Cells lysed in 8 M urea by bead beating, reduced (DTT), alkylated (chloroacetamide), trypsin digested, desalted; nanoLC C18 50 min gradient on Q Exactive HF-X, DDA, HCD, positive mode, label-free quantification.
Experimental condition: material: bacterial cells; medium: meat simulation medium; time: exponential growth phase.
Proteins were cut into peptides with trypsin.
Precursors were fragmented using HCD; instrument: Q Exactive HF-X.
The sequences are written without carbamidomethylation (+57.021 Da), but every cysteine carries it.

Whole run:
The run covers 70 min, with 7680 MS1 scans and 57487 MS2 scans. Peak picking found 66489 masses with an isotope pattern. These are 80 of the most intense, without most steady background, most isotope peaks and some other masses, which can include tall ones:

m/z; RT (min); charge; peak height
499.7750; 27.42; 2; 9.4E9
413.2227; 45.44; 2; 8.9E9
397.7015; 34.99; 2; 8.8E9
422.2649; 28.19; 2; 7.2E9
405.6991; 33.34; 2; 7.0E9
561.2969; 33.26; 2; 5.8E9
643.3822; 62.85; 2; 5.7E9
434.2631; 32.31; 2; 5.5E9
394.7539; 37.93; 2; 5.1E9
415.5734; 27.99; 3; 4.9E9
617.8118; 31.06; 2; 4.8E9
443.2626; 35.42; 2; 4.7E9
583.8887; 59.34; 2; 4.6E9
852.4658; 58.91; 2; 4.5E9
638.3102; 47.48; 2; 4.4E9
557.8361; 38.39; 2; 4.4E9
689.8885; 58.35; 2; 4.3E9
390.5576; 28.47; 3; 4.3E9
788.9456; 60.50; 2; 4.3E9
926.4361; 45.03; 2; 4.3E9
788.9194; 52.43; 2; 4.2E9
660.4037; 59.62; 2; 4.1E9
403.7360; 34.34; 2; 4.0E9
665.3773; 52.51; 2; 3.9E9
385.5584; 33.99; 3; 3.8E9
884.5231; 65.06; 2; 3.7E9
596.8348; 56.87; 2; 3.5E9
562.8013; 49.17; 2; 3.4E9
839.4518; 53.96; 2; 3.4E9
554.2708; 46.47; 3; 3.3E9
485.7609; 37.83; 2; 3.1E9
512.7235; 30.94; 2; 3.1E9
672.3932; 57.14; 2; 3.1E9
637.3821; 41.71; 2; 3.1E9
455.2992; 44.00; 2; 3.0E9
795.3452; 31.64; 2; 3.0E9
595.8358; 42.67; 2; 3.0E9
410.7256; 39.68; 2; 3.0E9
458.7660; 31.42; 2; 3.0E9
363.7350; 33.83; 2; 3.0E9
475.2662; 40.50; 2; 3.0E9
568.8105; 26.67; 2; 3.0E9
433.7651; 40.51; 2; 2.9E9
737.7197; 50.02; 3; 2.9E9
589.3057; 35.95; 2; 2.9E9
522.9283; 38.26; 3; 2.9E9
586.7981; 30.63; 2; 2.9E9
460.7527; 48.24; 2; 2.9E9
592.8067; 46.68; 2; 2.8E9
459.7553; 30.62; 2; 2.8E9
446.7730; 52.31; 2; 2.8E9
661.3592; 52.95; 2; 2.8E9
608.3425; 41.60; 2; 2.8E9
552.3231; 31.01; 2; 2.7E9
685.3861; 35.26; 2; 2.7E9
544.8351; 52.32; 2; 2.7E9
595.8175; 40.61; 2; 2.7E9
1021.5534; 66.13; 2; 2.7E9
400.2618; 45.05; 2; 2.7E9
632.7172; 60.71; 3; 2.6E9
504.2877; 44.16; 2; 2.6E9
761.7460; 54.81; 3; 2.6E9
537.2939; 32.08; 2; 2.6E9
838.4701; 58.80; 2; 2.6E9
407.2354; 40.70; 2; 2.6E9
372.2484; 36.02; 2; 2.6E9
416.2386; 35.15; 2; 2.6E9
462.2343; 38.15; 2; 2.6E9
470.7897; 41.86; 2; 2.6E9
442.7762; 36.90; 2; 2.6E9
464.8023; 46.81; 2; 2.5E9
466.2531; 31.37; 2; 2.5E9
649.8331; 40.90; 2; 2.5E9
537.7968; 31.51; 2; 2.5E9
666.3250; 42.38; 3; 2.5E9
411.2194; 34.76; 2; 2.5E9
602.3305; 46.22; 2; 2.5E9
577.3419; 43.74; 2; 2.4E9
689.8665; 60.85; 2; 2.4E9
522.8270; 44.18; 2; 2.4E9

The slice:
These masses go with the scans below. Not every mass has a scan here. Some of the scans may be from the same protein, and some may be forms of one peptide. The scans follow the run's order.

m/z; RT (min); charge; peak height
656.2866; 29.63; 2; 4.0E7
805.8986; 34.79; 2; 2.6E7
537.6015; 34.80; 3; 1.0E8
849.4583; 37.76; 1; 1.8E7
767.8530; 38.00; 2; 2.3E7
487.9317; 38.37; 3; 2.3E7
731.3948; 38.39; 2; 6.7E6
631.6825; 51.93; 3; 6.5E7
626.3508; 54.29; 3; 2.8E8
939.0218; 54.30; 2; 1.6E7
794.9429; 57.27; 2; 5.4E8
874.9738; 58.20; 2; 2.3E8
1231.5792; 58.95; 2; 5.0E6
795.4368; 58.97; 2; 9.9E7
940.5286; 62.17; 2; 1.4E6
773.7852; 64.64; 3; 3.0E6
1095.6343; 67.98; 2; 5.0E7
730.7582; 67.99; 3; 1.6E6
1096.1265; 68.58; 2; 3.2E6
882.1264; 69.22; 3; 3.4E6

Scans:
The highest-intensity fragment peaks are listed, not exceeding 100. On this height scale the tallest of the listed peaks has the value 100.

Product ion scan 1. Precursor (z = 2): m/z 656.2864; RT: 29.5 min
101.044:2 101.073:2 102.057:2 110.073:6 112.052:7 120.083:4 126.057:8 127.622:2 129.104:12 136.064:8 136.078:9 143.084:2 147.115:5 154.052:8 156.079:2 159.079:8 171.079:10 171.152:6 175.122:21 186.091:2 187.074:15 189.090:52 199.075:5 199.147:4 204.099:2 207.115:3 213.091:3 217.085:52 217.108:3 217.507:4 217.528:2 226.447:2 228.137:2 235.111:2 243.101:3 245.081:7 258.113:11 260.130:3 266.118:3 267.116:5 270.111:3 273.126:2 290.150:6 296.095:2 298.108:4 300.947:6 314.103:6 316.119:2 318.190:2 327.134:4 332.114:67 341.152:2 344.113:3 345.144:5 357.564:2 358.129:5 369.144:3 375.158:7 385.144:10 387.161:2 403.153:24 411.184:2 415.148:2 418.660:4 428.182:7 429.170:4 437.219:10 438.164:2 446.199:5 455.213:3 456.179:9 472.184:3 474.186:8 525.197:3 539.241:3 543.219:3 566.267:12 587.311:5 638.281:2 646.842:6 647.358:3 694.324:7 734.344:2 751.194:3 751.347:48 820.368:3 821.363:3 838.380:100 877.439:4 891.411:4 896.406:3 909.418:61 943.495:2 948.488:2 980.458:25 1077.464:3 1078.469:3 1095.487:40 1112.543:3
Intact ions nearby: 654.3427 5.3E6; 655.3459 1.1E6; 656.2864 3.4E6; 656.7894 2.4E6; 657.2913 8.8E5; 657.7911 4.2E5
Labelled peaks: y7 (838.380), b3 (332.114), y8 (909.418), b2 (217.085), a2 (189.090), y6 (751.347), y10 (1095.487), y9 (980.458), b4 (403.153), y1 (175.122), internal DA (187.074), y4 (566.267), internal QE (258.113), y3 (437.219), b4-H2O (385.144), b5-H2O (456.179), internal AS (159.079), b5 (474.186), a4 (375.158), y5 (694.324), internal ED (245.081), y2 (290.150), b3-H2O (314.103), b2-H2O (199.075), internal DAAS (345.144), y8-H2O (891.411), immonium F (120.083), internal EDA-H2O (298.108), y7-H2O (820.368), y10-H2O²⁺ (539.241), y8²⁺ (455.213), immonium E (102.057), internal EDA (316.119), internal GQ (186.091), internal AA (143.084), y2-NH3 (273.126), y7-NH3²⁺ (411.184), immonium Q (101.073)
Rank 1: SEDAASGQEFDR
ID confidence: firm, 99%
Next best: none
Protein: Small ribosomal subunit protein bS6 (rpsF, A0A1D2L7S2)

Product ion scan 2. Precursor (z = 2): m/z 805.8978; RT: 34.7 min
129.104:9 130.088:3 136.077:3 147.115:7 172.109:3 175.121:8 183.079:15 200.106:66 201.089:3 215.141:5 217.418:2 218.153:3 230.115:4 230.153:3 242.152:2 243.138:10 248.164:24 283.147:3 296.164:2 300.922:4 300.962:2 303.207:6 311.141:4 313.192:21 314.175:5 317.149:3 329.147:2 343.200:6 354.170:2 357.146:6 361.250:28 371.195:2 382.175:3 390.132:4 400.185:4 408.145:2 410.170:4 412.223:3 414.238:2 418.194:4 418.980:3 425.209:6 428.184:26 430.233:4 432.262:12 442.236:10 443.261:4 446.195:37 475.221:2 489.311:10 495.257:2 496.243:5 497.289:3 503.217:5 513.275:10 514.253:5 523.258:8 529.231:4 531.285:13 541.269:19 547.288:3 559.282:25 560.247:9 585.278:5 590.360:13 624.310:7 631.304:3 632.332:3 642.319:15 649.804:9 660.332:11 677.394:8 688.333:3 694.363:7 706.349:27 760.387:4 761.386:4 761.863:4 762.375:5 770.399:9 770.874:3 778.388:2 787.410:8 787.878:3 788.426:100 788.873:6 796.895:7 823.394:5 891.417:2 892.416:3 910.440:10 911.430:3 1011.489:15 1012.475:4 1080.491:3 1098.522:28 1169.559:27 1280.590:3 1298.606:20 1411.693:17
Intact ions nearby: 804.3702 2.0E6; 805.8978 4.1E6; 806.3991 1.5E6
Labelled peaks: b2 (200.106), y9 (1098.522), y12²⁺ (706.349), y10 (1169.559), b3 (313.192), y11 (1298.606), y12 (1411.693), y8 (1011.489), b2-NH3 (183.079), y3 (432.262), y7 (910.440), b4 (442.236), b5 (513.275), y1-H2O (129.104), y11²⁺ (649.804), y1 (147.115), p-H2O²⁺ (796.895), y5 (694.363), b4-NH3 (425.209), b5-NH3 (496.243), internal LEA (314.175), y10²⁺ (585.278), y13-NH3²⁺ (761.863), y1-NH3 (130.088), y4 (547.288), a2 (172.109), y11-H2O (1280.590), a4 (414.238), internal QLE (371.195), b3-NH3 (296.164)
Rank 1: AQLEASTSEFDREK
ID confidence: firm, 99%
Next best: none
Protein: Chaperonin GroEL (groL, A0A1D2LTB7)

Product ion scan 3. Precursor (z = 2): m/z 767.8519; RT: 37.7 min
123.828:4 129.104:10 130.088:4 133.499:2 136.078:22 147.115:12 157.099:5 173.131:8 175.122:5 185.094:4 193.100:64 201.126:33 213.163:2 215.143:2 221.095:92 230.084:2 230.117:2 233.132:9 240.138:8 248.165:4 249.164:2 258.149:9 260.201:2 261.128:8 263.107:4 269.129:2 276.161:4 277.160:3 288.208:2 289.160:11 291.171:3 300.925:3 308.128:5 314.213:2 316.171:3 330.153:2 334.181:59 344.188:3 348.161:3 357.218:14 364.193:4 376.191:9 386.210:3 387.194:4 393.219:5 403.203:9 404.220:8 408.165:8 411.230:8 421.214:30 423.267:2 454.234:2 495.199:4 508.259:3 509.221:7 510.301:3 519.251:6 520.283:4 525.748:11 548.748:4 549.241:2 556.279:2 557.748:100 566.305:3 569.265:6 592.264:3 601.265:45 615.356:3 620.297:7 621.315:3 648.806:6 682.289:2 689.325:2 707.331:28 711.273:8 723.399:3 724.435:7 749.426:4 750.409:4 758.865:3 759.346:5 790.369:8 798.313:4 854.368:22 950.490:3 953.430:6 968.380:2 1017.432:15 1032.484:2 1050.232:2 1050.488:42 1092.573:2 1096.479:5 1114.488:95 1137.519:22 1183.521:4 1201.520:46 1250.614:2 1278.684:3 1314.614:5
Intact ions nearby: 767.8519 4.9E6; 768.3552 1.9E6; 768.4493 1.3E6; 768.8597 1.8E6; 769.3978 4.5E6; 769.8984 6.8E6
Labelled peaks: y9²⁺ (557.748), y9 (1114.488), b2 (221.095), a2 (193.100), b3 (334.181), y10 (1201.520), y10²⁺ (601.265), y9-CH4SO (1050.488), internal LS (201.126), b4 (421.214), y6 (707.331), y7 (854.368), immonium Y (136.078), y10-CH4SO (1137.519), y8 (1017.432), y1 (147.115), y9-CH4SO²⁺ (525.748), y1-H2O (129.104), y2-H2O (258.149), internal PY-CO (233.132), b4-H2O (403.203), internal LS-CO (173.131), y3 (404.220), internal PYM(ox)STD (711.273), internal PYM(ox) (408.165), internal PY (261.128), y7-CH4SO (790.369), y8²⁺ (509.221), y5 (620.297), y4 (519.251), y8-CH4SO (953.430), y10-CH4SO²⁺ (569.265), y11-H2O²⁺ (648.806), internal SP-CO (157.099), y11 (1314.614), y9-H2O (1096.479), a4 (393.219), y1-NH3 (130.088), internal SP (185.094), internal YLS (364.193), y2 (276.161), y9-H2O²⁺ (548.748), internal SPYM(ox) (495.199), y3-NH3 (387.194), y10-H2O (1183.521), y10-H2O²⁺ (592.264), internal SPY (348.161), b3-H2O (316.171), y3-H2O (386.210), internal YL (277.160), internal YL-CO (249.164), y11-CH4SO (1250.614), y6-H2O (689.325)
Rank 1: GYLSPYM(ox)STDQEK
ID confidence: firm, 99%
Next best: none
Protein: Chaperonin GroEL (groL, A0A1D2LTB7)

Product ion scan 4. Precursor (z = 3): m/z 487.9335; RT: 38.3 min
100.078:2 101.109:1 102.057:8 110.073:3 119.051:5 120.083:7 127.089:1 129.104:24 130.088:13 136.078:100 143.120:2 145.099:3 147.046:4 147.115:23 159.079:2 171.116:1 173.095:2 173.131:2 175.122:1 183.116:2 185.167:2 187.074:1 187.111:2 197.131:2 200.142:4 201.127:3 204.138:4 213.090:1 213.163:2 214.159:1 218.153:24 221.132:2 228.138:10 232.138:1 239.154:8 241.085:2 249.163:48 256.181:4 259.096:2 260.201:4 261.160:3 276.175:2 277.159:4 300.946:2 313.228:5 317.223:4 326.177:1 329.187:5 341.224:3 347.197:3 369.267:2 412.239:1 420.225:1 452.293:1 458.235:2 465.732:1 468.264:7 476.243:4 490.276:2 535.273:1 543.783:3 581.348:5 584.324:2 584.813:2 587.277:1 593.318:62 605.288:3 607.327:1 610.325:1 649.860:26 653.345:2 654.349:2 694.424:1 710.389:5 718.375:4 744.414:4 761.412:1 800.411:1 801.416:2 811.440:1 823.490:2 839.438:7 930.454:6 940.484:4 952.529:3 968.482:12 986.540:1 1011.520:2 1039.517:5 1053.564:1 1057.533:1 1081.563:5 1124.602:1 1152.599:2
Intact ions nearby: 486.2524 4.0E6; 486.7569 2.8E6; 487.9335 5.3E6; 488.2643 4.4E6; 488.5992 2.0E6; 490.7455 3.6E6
Labelled peaks: immonium Y (136.078), y10²⁺ (593.318), a2 (249.163), y11²⁺ (649.860), y2 (218.153), y1-H2O (129.104), y1 (147.115), y1-NH3 (130.088), immonium E (102.057), internal VRPD (468.264), y8 (930.454), y3-H2O (329.187), b2 (277.159), y4 (476.243), b6 (744.414), internal VR (256.181), y2-H2O (200.142), y6 (718.375), y3 (347.197), y9²⁺ (543.783), y5 (605.288), y2-NH3 (201.127), internal IVR (369.267), internal EE-H2O (241.085), internal IV-CO (185.167), internal EE (259.096), internal IV (213.163), y4-H2O (458.235), y5-H2O (587.277), internal PD (213.090), y9-NH3²⁺ (535.273), y8²⁺ (465.732), b8 (986.540), immonium K (101.109), internal PDI (326.177)
Rank 1: YIVRPDIEEEAK
ID confidence: firm, 99%
Next best: none
Protein: Small ribosomal subunit protein bS6 (rpsF, A0A1D2L7S2)

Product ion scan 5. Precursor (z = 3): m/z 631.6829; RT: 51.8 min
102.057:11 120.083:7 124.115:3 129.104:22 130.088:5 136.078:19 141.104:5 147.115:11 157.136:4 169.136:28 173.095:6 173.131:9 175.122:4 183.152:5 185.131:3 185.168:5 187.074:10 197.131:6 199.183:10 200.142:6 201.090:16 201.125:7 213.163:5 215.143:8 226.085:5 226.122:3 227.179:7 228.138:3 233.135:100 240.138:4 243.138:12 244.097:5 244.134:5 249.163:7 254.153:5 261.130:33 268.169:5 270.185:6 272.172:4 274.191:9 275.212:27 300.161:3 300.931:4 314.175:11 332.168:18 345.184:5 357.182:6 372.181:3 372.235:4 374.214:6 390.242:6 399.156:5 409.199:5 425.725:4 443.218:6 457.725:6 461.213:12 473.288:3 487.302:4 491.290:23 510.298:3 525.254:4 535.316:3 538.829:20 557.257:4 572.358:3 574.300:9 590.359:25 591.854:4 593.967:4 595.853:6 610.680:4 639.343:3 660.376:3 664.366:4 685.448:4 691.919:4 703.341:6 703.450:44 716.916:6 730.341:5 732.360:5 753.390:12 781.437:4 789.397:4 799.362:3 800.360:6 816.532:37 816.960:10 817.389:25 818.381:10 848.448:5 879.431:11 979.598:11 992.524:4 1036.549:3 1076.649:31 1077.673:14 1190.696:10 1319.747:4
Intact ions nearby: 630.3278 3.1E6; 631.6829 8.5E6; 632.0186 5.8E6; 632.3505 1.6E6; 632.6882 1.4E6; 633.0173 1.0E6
Labelled peaks: a2 (233.135), y6 (703.450), y7 (816.532), b2 (261.130), y9 (1076.649), y2 (275.212), y5 (590.359), b7 (817.389), y4 (491.290), y1-H2O (129.104), y9²⁺ (538.829), immonium Y (136.078), b3 (332.168), internal AE (201.090), b4 (461.213), internal EL (243.138), b7-CH4SO (753.390), y1 (147.115), y8 (979.598), internal IAE (314.175), immonium E (102.057), y14²⁺ (816.960), y10 (1190.696), internal IL-CO (199.183), internal VT-CO (173.131), b5 (574.300), internal EL-CO (215.143), internal IL (227.179), internal VT (201.125), b2-CH4SO (197.131), internal AE-CO (173.095), internal LEN (357.182), b7-NH3 (800.360), y12²⁺ (716.916), y3 (390.242), internal PYI (374.214), y10²⁺ (595.853), b6 (703.341), internal AELE (443.218), internal EN (244.097), internal DK (244.134), internal TDK (345.184), internal LV-CO (185.168), internal EN-H2O (226.085), y1-NH3 (130.088), internal LV (213.163), b3-CH4SO (268.169), internal IA-CO (157.136), y11 (1319.747), internal PYIL (487.302), a7 (789.397), y13²⁺ (781.437), b6-CH4SO (639.343), internal ELE (372.181), y11²⁺ (660.376), b5-CH4SO (510.298), internal IA (185.131)
Rank 1: M(ox)IAELENPYILVTDKK
ID confidence: firm, 99%
Next best: none
Protein: Chaperonin GroEL (groL, A0A1D2LTB7)
Likely interfering peptide: VGLLFNDAGEVK (2+), giving b3 (270.185), y7 (732.360), y8 (879.431), y9 (992.524)

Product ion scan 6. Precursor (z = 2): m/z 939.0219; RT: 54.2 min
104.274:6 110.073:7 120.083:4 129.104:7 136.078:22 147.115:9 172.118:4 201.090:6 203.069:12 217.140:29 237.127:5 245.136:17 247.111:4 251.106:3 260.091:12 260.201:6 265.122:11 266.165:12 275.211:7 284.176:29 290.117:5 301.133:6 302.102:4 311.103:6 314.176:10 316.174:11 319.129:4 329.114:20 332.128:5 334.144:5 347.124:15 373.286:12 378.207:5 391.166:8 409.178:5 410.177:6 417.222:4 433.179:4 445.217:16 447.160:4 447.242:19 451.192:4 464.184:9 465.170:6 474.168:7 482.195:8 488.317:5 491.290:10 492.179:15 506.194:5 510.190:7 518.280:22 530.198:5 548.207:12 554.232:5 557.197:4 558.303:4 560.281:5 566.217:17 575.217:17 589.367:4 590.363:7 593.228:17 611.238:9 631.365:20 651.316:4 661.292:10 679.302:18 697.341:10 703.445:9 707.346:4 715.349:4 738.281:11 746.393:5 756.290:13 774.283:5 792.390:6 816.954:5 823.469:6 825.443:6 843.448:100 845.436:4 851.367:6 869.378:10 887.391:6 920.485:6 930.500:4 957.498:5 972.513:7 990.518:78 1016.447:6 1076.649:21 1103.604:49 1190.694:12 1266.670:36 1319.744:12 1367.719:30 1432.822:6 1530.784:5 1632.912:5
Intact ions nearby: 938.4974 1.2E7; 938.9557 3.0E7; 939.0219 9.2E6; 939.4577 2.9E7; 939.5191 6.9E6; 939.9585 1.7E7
Relative to scan 5, the neutral mass is about 16.00 Da lighter. The peaks in common include scan 5's y2, y4, y5, y6, y9, y10, y11 and y14²⁺. Shifted by that mass: that scan's b2 to 245.136, b3 to 316.174, b4 to 445.217, b5 to 558.303.
Labelled peaks: a2 (217.140), immonium Y (136.078), y9 (1076.649), b2 (245.136), b4 (445.217), y10 (1190.694), y11 (1319.744), b3 (316.174), y4 (491.290), y1 (147.115), y6 (703.445), y5 (590.363), y1-H2O (129.104), y2 (275.211), y12 (1432.822), y14 (1632.912), y14²⁺ (816.954), p-NH3²⁺ (930.500), a4 (417.222), b5 (558.303)
Rank 1: MIAELENPYILVTDKK
ID confidence: firm, 99%
Next best: none
Protein: Chaperonin GroEL (groL, A0A1D2LTB7)
Likely interfering peptide: SDGSYTYLFPDIAYHK (2+), giving b2 (203.069), b3 (260.091), y2 (284.176), b4 (347.124), y3 (447.242), b5 (510.190), y4 (518.280), b6 (611.238), y5 (631.365), y6 (746.393), y7 (843.448), b8 (887.391), y8 (990.518), y9 (1103.604), y10 (1266.670), y11 (1367.719), y12 (1530.784)

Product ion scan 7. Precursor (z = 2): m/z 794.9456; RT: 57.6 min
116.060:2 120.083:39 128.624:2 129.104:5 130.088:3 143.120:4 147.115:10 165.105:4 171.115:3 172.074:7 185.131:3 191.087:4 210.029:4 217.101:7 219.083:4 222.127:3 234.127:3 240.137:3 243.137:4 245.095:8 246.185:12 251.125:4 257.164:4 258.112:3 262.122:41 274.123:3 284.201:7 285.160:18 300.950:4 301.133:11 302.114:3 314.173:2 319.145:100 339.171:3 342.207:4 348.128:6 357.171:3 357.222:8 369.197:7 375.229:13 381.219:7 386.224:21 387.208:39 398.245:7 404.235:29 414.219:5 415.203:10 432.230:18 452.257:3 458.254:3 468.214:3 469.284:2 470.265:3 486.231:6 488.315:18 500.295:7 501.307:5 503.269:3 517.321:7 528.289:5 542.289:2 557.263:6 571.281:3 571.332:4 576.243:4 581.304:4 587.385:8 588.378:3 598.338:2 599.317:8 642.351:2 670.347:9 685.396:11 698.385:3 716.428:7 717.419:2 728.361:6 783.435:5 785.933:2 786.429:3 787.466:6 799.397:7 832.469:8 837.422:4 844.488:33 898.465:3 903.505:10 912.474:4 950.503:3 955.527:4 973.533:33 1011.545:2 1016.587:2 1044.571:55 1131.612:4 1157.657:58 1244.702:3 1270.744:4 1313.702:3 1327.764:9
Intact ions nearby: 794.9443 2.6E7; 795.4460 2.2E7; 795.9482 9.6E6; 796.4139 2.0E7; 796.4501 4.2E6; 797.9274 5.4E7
Labelled peaks: b3 (319.145), y11 (1157.657), y10 (1044.571), b2 (262.122), immonium F (120.083), y9 (973.533), y8 (844.488), a4 (404.235), b4 (432.230), internal NGI (285.160), y4 (488.315), y3 (375.229), y2 (246.185), b3-H2O (301.133), y1 (147.115), b4-NH3 (415.203), y13 (1327.764), b2-NH3 (245.095), y5 (587.385), y3-H2O (357.222), internal NG (172.074), internal GIL (284.201), y6 (716.428), internal NGIL (398.245), y7 (787.466), b4-H2O (414.219), b5-NH3 (528.289), y1-H2O (129.104), internal GI-CO (143.120), y12 (1270.744), y9-H2O (955.527), internal IE (243.137), internal EVI (342.207), a2 (234.127), y1-NH3 (130.088), internal GI (171.115), internal LA (185.131), b3-NH3 (302.114), p-NH3²⁺ (786.429), internal AEG (258.112), b6-H2O (598.338), p-H2O²⁺ (785.933), internal LAE (314.173)
Rank 1: FNGILAEGAEVIEVK
ID confidence: firm, 99%
Next best: none
Protein: Small ribosomal subunit protein bS6 (rpsF, A0A1D2L7S2)

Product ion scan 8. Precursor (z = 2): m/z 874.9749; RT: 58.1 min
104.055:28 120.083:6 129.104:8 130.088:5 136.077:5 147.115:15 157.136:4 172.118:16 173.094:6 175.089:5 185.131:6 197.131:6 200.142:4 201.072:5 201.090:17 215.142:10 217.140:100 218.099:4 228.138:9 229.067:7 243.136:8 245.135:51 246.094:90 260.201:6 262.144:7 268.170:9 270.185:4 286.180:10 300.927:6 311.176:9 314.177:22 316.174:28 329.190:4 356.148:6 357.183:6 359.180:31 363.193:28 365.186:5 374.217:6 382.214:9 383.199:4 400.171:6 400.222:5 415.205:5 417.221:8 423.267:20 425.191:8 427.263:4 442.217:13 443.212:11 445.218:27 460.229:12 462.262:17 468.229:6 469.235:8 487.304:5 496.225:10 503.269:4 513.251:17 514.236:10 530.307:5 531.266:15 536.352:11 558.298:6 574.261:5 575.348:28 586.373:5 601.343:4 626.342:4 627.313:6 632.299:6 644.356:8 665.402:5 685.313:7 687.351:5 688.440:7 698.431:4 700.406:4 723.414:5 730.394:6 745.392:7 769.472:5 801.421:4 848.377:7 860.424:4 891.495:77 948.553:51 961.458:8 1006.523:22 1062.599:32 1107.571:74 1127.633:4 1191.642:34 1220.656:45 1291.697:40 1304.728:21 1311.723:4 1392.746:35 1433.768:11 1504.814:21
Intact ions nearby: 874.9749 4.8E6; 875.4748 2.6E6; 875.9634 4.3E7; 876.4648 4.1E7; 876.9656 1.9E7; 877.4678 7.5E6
Against scan 6, the neutral mass is about 128.09 Da lighter. Recurring here: scan 6's b2, b3, b4, b5 and y1. Shifted by that mass: that scan's y4 to 363.193 (y3 here), y5 to 462.262 (y4 here), y6 to 575.348 (y5 here), y9 to 948.553 (y8 here), y10 to 1062.599 (y9 here).
Labelled peaks: a2 (217.140), b2 (245.135), y8 (948.553), y10 (1191.642), y9 (1062.599), b3 (316.174), immonium M (104.055), y3 (363.193), y5 (575.348), b4 (445.218), internal IAE (314.177), y13 (1504.814), y11 (1304.728), y4 (462.262), y1 (147.115), y12 (1433.768), y1-H2O (129.104), a4 (417.221), y11-NH3²⁺ (644.356), y6 (688.440), y2 (262.144), b5 (558.298), internal LEN (357.183), immonium Y (136.077), b6 (687.351), a5 (530.307), y1-NH3 (130.088), internal IAEL (427.263)
Rank 1: MIAELENPYILVTDK
ID confidence: firm, 99%
Next best: none
Protein: Chaperonin GroEL (groL, A0A1D2LTB7)

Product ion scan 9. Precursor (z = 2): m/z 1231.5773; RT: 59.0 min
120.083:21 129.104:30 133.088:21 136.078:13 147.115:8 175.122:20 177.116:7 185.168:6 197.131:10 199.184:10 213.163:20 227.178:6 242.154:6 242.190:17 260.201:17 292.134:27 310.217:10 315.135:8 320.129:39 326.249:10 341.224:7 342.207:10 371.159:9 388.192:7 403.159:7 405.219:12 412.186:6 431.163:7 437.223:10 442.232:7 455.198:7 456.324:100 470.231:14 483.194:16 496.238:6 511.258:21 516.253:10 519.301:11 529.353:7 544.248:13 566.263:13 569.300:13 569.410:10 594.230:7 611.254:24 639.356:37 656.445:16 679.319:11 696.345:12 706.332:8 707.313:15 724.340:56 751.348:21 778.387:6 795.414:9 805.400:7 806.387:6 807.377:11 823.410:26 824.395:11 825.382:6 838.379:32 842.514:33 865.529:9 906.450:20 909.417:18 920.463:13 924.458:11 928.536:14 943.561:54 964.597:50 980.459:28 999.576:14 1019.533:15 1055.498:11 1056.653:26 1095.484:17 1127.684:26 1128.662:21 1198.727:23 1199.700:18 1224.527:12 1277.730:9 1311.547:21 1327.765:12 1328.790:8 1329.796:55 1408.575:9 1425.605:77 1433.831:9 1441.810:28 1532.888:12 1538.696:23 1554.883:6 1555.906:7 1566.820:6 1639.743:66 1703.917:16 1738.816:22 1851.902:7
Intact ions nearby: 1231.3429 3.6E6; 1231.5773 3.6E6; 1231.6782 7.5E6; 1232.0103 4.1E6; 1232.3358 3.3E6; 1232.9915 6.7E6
Compared with scan 1, the neutral mass is about 1150.58 Da heavier. The peaks in common include that scan's y1, y3, y4, y6, y7, y8, y9 and y10.
Labelled peaks: y13 (1425.605), y15 (1639.743), b6 (724.340), b3 (320.129), y7 (838.379), y9 (980.459), a3 (292.134), b7 (823.410), b5 (611.254), y14 (1538.696), y16 (1738.816), y6 (751.348), immonium F (120.083), y1 (175.122), b8-H2O (906.450), y8 (909.417), y10 (1095.484), b4 (483.194), b6-NH3 (707.313), b9-H2O (1019.533), y4 (566.263), immonium Y (136.078), a6 (696.345), y11 (1224.527), internal YQL (405.219), b8 (924.458), y3 (437.223), a7 (795.414), y13-NH3 (1408.575), internal GQE (315.135), b6-H2O (706.332), y17 (1851.902), b7-H2O (805.400), a4 (455.198), b5-NH3 (594.230), internal QLV (341.224), b7-NH3 (806.387)
Rank 1: DGFYQLVTINSEDAASGQEFDR
ID confidence: firm, 99%
Next best: none
Protein: Small ribosomal subunit protein bS6 (rpsF, A0A1D2L7S2)

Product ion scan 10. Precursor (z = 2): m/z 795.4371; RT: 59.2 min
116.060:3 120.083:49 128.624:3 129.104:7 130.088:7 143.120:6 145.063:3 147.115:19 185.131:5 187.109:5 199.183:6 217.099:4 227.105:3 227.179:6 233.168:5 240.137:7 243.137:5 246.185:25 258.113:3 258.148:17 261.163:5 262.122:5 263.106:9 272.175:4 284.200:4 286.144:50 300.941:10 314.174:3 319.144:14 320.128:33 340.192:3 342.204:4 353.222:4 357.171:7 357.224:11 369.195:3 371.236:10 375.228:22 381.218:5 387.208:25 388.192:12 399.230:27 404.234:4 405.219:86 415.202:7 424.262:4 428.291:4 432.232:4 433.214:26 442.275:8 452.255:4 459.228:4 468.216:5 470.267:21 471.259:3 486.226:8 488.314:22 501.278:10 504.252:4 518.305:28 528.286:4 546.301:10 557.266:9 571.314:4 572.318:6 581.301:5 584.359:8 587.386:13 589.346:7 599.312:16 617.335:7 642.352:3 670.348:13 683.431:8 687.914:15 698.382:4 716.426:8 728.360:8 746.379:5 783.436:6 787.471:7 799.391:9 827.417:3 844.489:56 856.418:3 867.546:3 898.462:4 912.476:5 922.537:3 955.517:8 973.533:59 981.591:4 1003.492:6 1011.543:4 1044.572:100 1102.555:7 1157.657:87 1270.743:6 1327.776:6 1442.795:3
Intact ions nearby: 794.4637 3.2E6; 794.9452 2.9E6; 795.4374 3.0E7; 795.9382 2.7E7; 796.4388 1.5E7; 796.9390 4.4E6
Relative to scan 7, the neutral mass is about 0.98 Da heavier. Shared peaks include that scan's y6, y7, y8, y9, y10, y11, y12 and y13. Moved by the same mass: scan 7's b2 to 263.106, b3 to 320.128, b4 to 433.214.
Labelled peaks: y10 (1044.572), y11 (1157.657), a4 (405.219), y9 (973.533), y8 (844.489), internal N(deam)GI (286.144), immonium F (120.083), b3 (320.128), a5 (518.305), internal N(deam)GIL (399.230), b4 (433.214), y2 (246.185), y3 (375.228), y4 (488.314), y1 (147.115), y5 (587.386), b5 (546.301), b2 (263.106), y6 (716.426), y9-H2O (955.517), y7 (787.471), b6 (617.335), y1-H2O (129.104), y1-NH3 (130.088), a6 (589.346), b4-H2O (415.202), b11 (1102.555), internal IL (227.179), y13 (1327.776), internal IL-CO (199.183), y12 (1270.743), b10 (1003.492), internal LA (185.131), internal IE (243.137), b7 (746.379), b5-H2O (528.286), internal EVI (342.204), internal GIL (284.200), y14 (1442.795), internal AEG (258.113), internal LAE (314.174)
Rank 1: FN(deam)GILAEGAEVIEVK
ID confidence: firm, 99%
Next best: none
Protein: Small ribosomal subunit protein bS6 (rpsF, A0A1D2L7S2)

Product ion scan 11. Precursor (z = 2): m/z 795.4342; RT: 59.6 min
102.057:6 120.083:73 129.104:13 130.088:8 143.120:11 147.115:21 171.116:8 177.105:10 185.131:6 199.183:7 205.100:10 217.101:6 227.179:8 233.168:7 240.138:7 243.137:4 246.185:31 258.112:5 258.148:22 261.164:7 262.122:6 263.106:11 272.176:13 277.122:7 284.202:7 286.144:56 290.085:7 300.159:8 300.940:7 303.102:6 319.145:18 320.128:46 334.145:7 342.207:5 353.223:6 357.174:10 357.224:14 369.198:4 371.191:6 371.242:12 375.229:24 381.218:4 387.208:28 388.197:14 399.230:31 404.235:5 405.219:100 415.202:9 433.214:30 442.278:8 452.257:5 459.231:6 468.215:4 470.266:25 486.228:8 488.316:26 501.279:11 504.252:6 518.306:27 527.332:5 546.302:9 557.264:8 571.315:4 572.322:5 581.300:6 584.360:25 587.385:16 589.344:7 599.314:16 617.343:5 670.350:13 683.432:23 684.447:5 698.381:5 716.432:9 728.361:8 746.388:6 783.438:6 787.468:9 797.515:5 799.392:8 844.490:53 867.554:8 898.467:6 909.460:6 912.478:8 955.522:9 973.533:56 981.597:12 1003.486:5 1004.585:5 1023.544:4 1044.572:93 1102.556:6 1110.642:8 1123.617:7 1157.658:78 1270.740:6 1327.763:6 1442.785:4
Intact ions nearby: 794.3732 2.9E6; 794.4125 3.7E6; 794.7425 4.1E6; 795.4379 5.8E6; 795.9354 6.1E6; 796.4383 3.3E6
The same precursor as scan 10 and at about the same time. Shared peaks include that scan's y7, y8, y9, y10, y11, y12, y13 and y14.
Labelled peaks: a4 (405.219), y10 (1044.572), y11 (1157.658), immonium F (120.083), internal N(deam)GI (286.144), y9 (973.533), y8 (844.490), b3 (320.128), internal N(deam)GIL (399.230), y2 (246.185), b4 (433.214), a5 (518.306), y4 (488.316), y3 (375.229), y1 (147.115), y5 (587.385), y1-H2O (129.104), b2 (263.106), internal GI-CO (143.120), y6 (716.432), y9-H2O (955.522), b5 (546.302), y7 (787.468), b4-H2O (415.202), internal IL (227.179), y1-NH3 (130.088), internal GI (171.116), internal AEV (300.159), internal IL-CO (199.183), a6 (589.344), internal GIL (284.202), immonium E (102.057), b7 (746.388), b11 (1102.556), b3-NH3 (303.102), internal LA (185.131), y13 (1327.763), y12 (1270.740), internal AEG (258.112), b10 (1003.486), b6 (617.343), internal EVI (342.207), internal IE (243.137), y14 (1442.785)
Rank 1: FN(deam)GILAEGAEVIEVK
ID confidence: good, 95%
Next best: none
Protein: Small ribosomal subunit protein bS6 (rpsF, A0A1D2L7S2)

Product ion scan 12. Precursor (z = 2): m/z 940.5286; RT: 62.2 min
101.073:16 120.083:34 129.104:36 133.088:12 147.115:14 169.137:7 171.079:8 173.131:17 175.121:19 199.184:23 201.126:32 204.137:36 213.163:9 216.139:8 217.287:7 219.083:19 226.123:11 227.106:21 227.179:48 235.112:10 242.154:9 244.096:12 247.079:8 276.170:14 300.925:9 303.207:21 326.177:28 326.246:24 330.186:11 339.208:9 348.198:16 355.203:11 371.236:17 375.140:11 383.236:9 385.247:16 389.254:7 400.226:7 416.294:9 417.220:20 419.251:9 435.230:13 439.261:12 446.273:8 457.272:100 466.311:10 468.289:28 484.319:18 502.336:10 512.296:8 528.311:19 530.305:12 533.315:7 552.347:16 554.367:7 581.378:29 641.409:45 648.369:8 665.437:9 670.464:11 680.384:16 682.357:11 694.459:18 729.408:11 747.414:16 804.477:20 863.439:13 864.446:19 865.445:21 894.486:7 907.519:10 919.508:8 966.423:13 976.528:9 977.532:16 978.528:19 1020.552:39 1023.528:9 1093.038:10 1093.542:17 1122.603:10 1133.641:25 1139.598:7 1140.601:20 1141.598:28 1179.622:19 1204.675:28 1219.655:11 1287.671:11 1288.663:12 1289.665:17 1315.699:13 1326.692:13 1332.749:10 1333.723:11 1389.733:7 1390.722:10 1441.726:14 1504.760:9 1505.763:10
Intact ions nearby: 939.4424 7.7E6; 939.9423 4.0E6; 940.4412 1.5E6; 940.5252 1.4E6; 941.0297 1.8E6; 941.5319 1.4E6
Labelled peaks: y6 (641.409), y9 (1020.552), y1-H2O (129.104), y2 (204.137), immonium F (120.083), b2 (201.126), y11 (1204.675), y10 (1133.641), y3 (303.207), y7 (804.477), b4-H2O (417.220), a2 (173.131), b3 (348.198), b7 (747.414), immonium Q (101.073), y1 (147.115), b4 (435.230), y12-NH3 (1315.699), b5-H2O (530.305), b3-H2O (330.186), b7-H2O (729.408), internal PQI (339.208), y4 (416.294), y8 (919.508), internal SLQA (400.226)
Rank 1: SLFSLQAITDYPQIVGK
ID confidence: firm, 99%
Next best: none
Protein: NCS2 family permease (BTBSAS_10309, A0A1D2LLF4)
Likely interfering peptide: DMQDTFYITDEVLMR (2+), giving y1 (175.121), b2 (247.079), b3 (375.140), y3 (419.251), y7 (863.439), y8 (976.528), y9 (1139.598)

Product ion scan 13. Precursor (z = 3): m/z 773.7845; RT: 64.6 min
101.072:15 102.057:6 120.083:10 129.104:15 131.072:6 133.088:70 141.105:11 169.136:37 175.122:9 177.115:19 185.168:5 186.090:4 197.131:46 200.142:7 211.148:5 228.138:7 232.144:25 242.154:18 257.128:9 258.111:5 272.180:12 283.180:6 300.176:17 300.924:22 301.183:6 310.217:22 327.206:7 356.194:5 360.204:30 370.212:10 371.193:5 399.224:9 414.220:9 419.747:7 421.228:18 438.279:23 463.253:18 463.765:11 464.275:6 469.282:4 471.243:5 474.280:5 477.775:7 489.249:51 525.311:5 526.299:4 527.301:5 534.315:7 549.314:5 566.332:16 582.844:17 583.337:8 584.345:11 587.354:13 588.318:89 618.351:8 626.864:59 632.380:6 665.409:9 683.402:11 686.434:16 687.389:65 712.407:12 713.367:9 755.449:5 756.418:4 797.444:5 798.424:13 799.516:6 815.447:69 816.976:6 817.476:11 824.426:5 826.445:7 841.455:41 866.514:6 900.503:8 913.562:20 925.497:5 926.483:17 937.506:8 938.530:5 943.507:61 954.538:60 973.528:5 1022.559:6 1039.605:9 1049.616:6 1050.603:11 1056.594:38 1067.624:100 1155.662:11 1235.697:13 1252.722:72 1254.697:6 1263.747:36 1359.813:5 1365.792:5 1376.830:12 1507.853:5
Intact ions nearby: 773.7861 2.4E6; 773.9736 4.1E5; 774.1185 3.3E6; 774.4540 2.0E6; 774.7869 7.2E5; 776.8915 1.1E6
Labelled peaks: b9 (1067.624), y5 (588.318), y11 (1252.722), y7 (815.447), y6 (687.389), y8 (943.507), b8 (954.538), y11²⁺ (626.864), y4 (489.249), internal PV (197.131), b7 (841.455), y9 (1056.594), internal PV-CO (169.136), b11 (1263.747), y3 (360.204), y2 (232.144), internal PVLQ (438.279), internal LPV (310.217), b7²⁺ (421.228), internal IQ (242.154), y8-H2O²⁺ (463.253), b10²⁺ (582.844), y8-NH3 (926.483), b5-H2O (566.332), immonium Q (101.072), y11-NH3 (1235.697), y7-NH3 (798.424), b6 (712.407), b12 (1376.830), y10 (1155.662), b9-NH3 (1050.603), b14²⁺+i (817.476), b5 (584.345), y12²⁺ (683.402), internal LQQ (370.212), y1 (175.122), internal PVLQQV (665.409), internal QQ (257.128), y7-H2O²⁺ (399.224), y11-NH3²⁺ (618.351), b8-NH3 (937.506), b8²⁺ (477.775), internal IN (228.138), b9²⁺ (534.315), internal IN-CO (200.142), internal QVV (327.206), immonium E (102.057), b15²⁺ (866.514), b11²⁺ (632.380), b9-H2O (1049.616), b14²⁺ (816.976), internal LP (211.148), internal QE (258.111), y7-H2O (797.444), b7-NH3 (824.426), y8-H2O (925.497), b12-NH3 (1359.813), y12 (1365.792), b9-H2O²⁺ (525.311), internal VLQQ (469.282), internal QG (186.090)
Rank 1: KINN(deam)IQEILPVLQQVVEQGR
ID confidence: tentative, 50%
Next best: KIN(deam)NIQEILPVLQQVVEQGR [tentative, 45%]
Protein: Chaperonin GroEL (groL, A0A1D2LTB7)

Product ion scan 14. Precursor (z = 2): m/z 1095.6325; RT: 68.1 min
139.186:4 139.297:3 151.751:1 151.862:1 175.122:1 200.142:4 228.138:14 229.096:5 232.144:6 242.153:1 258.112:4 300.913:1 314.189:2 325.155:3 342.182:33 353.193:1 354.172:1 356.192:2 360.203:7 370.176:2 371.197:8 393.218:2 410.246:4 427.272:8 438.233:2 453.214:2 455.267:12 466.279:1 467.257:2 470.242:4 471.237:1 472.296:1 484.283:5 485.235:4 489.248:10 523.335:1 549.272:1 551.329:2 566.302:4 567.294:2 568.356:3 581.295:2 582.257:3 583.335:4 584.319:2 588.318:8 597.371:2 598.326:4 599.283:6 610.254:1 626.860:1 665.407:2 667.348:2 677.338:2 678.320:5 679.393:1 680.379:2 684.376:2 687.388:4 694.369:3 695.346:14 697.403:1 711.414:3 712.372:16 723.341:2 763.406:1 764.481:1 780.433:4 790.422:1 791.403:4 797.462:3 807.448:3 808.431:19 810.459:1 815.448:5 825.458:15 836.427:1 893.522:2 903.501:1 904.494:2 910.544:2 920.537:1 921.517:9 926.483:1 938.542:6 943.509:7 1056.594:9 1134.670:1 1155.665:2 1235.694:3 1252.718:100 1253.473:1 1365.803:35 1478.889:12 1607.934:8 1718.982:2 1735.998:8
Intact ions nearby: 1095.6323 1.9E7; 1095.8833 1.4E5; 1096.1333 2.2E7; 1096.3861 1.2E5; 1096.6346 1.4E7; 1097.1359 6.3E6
Labelled peaks: y11 (1252.718), y12 (1365.803), b3 (342.182), b7-NH3 (808.431), b6 (712.372), b7 (825.458), b2 (228.138), b6-NH3 (695.346), y13 (1478.889), b4 (455.267), y4 (489.248), b8-NH3 (921.517), y9 (1056.594), y14 (1607.934), a4 (427.272), internal IQE (371.197), y15 (1735.998), y5 (588.318), y3 (360.203), y8 (943.509), y2 (232.144), b8 (938.542), internal IQEI (484.283), y7 (815.448), internal NN (229.096), b5-NH3 (566.302), y6 (687.388), internal QE (258.112), a2 (200.142), internal NNIQ (470.242), a7 (797.462), b3-NH3 (325.155), b7-H2O (807.448), y11-NH3 (1235.694), a6 (684.376), y10 (1155.665), y15-NH3 (1718.982), internal PVLQQV (665.407), a8 (910.544), a3 (314.189), y4-H2O (471.237), internal IQ (242.153), y1 (175.122), b8-H2O (920.537), b10 (1134.670), y11²⁺ (626.860), y8-NH3 (926.483)
Rank 1: INNIQEILPVLQQVVEQGR
ID confidence: firm, 99%
Next best: none
Protein: Chaperonin GroEL (groL, A0A1D2LTB7)

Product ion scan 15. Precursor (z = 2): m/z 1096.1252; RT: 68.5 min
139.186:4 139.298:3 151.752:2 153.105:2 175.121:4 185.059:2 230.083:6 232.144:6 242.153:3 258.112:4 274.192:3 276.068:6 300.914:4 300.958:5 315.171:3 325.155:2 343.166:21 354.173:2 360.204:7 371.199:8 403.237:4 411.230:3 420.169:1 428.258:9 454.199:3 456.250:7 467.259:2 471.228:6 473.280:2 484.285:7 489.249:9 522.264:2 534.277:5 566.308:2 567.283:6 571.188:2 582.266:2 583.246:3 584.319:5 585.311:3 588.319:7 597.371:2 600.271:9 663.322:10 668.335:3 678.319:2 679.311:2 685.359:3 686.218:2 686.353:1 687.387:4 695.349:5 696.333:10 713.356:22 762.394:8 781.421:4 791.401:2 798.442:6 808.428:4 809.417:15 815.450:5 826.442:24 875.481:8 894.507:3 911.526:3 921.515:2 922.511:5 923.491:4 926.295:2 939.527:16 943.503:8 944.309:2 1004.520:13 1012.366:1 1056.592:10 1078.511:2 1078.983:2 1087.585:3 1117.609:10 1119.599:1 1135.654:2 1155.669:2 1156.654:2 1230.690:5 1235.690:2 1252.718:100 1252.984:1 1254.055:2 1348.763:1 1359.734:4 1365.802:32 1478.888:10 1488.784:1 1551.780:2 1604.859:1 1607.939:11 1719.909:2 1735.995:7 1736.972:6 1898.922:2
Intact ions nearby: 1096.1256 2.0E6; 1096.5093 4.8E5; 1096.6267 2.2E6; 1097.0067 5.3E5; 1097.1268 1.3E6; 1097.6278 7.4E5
Against scan 14, this peptide measures about 0.99 Da heavier. The peaks in common include scan 14's y8, y9, y10, y11, y12, y13, y14 and y15. Moved by the same mass: scan 14's b3 to 343.166, b4 to 456.250, b6 to 713.356, b7 to 826.442, b8 to 939.527.
Labelled peaks: y11 (1252.718), y12 (1365.802), b7 (826.442), b6 (713.356), b3 (343.166), b8 (939.527), b7-NH3 (809.417), y14 (1607.939), y13 (1478.888), b6-NH3 (696.333), y9 (1056.592), a4 (428.258), y4 (489.249), y8 (943.503), internal IQE (371.199), y5 (588.319), y3 (360.204), internal IQEI (484.285), b4 (456.250), y15 (1735.995), internal N(deam)NIQ (471.228), y2 (232.144), a7 (798.442), b5-NH3 (567.283), y7 (815.450), b6-H2O (695.349), b7-H2O (808.428), y1 (175.121), y6 (687.387), internal QE (258.112), internal IQ (242.153), a3 (315.171), a8 (911.526), a6 (685.359), y11-NH3 (1235.690), b10 (1135.654), b3-H2O (325.155), y10 (1155.669), b8-H2O (921.515)
Rank 1: IN(deam)NIQEILPVLQQVVEQGR
ID confidence: tentative, 55%
Next best: INN(deam)IQEILPVLQQVVEQGR [tentative, 40%]
Protein: Chaperonin GroEL (groL, A0A1D2LTB7)

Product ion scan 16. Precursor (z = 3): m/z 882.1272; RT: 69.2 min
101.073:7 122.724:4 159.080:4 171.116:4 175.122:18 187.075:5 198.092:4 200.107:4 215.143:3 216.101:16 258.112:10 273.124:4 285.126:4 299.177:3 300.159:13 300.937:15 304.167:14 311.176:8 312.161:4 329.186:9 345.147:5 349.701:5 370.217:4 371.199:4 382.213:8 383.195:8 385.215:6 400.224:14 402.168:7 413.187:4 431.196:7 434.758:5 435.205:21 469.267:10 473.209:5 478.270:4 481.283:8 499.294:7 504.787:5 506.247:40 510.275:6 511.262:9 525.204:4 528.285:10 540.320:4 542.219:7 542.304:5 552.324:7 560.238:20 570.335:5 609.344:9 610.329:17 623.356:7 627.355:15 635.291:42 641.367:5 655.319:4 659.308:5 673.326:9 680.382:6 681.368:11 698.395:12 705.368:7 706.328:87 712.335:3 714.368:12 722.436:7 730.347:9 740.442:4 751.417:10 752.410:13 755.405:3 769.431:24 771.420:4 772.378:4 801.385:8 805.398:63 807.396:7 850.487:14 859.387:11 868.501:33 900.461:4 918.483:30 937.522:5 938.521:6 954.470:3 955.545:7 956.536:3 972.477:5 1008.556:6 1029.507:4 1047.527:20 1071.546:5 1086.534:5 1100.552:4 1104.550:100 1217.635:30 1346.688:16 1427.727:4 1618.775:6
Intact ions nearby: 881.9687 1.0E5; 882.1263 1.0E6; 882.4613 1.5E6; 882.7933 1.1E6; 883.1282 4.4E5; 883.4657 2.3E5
Labelled peaks: y10 (1104.550), y6 (706.328), y7 (805.398), y5 (635.291), y4 (506.247), b9 (868.501), y8 (918.483), y11 (1217.635), b8 (769.431), y3 (435.205), y9 (1047.527), y1 (175.122), b6-NH3 (610.329), b2 (216.101), y12 (1346.688), b6 (627.355), b9-H2O (850.487), b4 (400.224), y2 (304.167), b8-NH3 (752.410), internal EIG (300.159), b7 (698.395), b7-NH3 (681.368), internal QE (258.112), b5 (528.285), b8-H2O (751.417), b5-NH3 (511.262), b3 (329.186), b6-H2O (609.344), b4-NH3 (383.195), y15-NH3²⁺ (801.385), b4-H2O (382.213), b3-H2O (311.176), a1 (101.073), internal GSQE (402.168), b7-H2O (680.382), b10-H2O+i (938.521), b11-H2O (1008.556), b5-H2O (510.275), b10-H2O (937.522), internal SQE (345.147), internal GE (187.075), y10-H2O (1086.534), b15 (1427.727), internal VA (171.116), b3-NH3 (312.161), internal AQ (200.107), internal QEI (371.199), y14-H2O²⁺ (772.378), internal SA (159.080), internal GSQ (273.124), b2-H2O (198.092), internal AQV (299.177)
Rank 1: QSIAQVAAVSAGSQEIGELVAEAMER
ID confidence: firm, 99%
Next best: none
Protein: Chaperonin GroEL (groL, A0A1D2LTB7)

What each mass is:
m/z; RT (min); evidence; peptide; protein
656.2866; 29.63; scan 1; SEDAASGQEFDR; rpsF
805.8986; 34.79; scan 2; AQLEASTSEFDREK; groL
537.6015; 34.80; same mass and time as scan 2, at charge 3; AQLEASTSEFDREK; groL
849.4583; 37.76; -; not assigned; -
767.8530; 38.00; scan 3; GYLSPYM(ox)STDQEK; groL
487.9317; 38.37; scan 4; YIVRPDIEEEAK; rpsF
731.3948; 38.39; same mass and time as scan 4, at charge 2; YIVRPDIEEEAK; rpsF
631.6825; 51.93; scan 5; M(ox)IAELENPYILVTDKK; groL
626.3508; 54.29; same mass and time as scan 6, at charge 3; MIAELENPYILVTDKK; groL
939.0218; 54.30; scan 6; MIAELENPYILVTDKK; groL
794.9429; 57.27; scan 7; FNGILAEGAEVIEVK; rpsF
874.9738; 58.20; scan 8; MIAELENPYILVTDK; groL
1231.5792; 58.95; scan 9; DGFYQLVTINSEDAASGQEFDR; rpsF
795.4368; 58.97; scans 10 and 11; FN(deam)GILAEGAEVIEVK; rpsF
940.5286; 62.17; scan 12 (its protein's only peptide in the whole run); SLFSLQAITDYPQIVGK; NCS2 family permease (A0A1D2LLF4) (rests on one peptide)
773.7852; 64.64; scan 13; KINN(deam)IQEILPVLQQVVEQGR (site uncertain); groL
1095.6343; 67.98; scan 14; INNIQEILPVLQQVVEQGR; groL
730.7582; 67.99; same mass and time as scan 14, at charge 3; INNIQEILPVLQQVVEQGR; groL
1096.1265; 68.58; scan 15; IN(deam)NIQEILPVLQQVVEQGR (site uncertain); groL
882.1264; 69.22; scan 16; QSIAQVAAVSAGSQEIGELVAEAMER; groL

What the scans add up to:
- Scans 1, 4, 7, 9, 10 and 11: 4 peptides of Small ribosomal subunit protein bS6 (rpsF, A0A1D2L7S2). These scans cover residues 8-19, 26-40 and 56-77 of its 96 residues.
- Scans 2, 3, 5, 6, 8, 13, 14, 15 and 16: 7 peptides of Chaperonin GroEL (groL, A0A1D2LTB7). These scans cover residues 141-166, 196-243 and 349-362 of its 542 residues.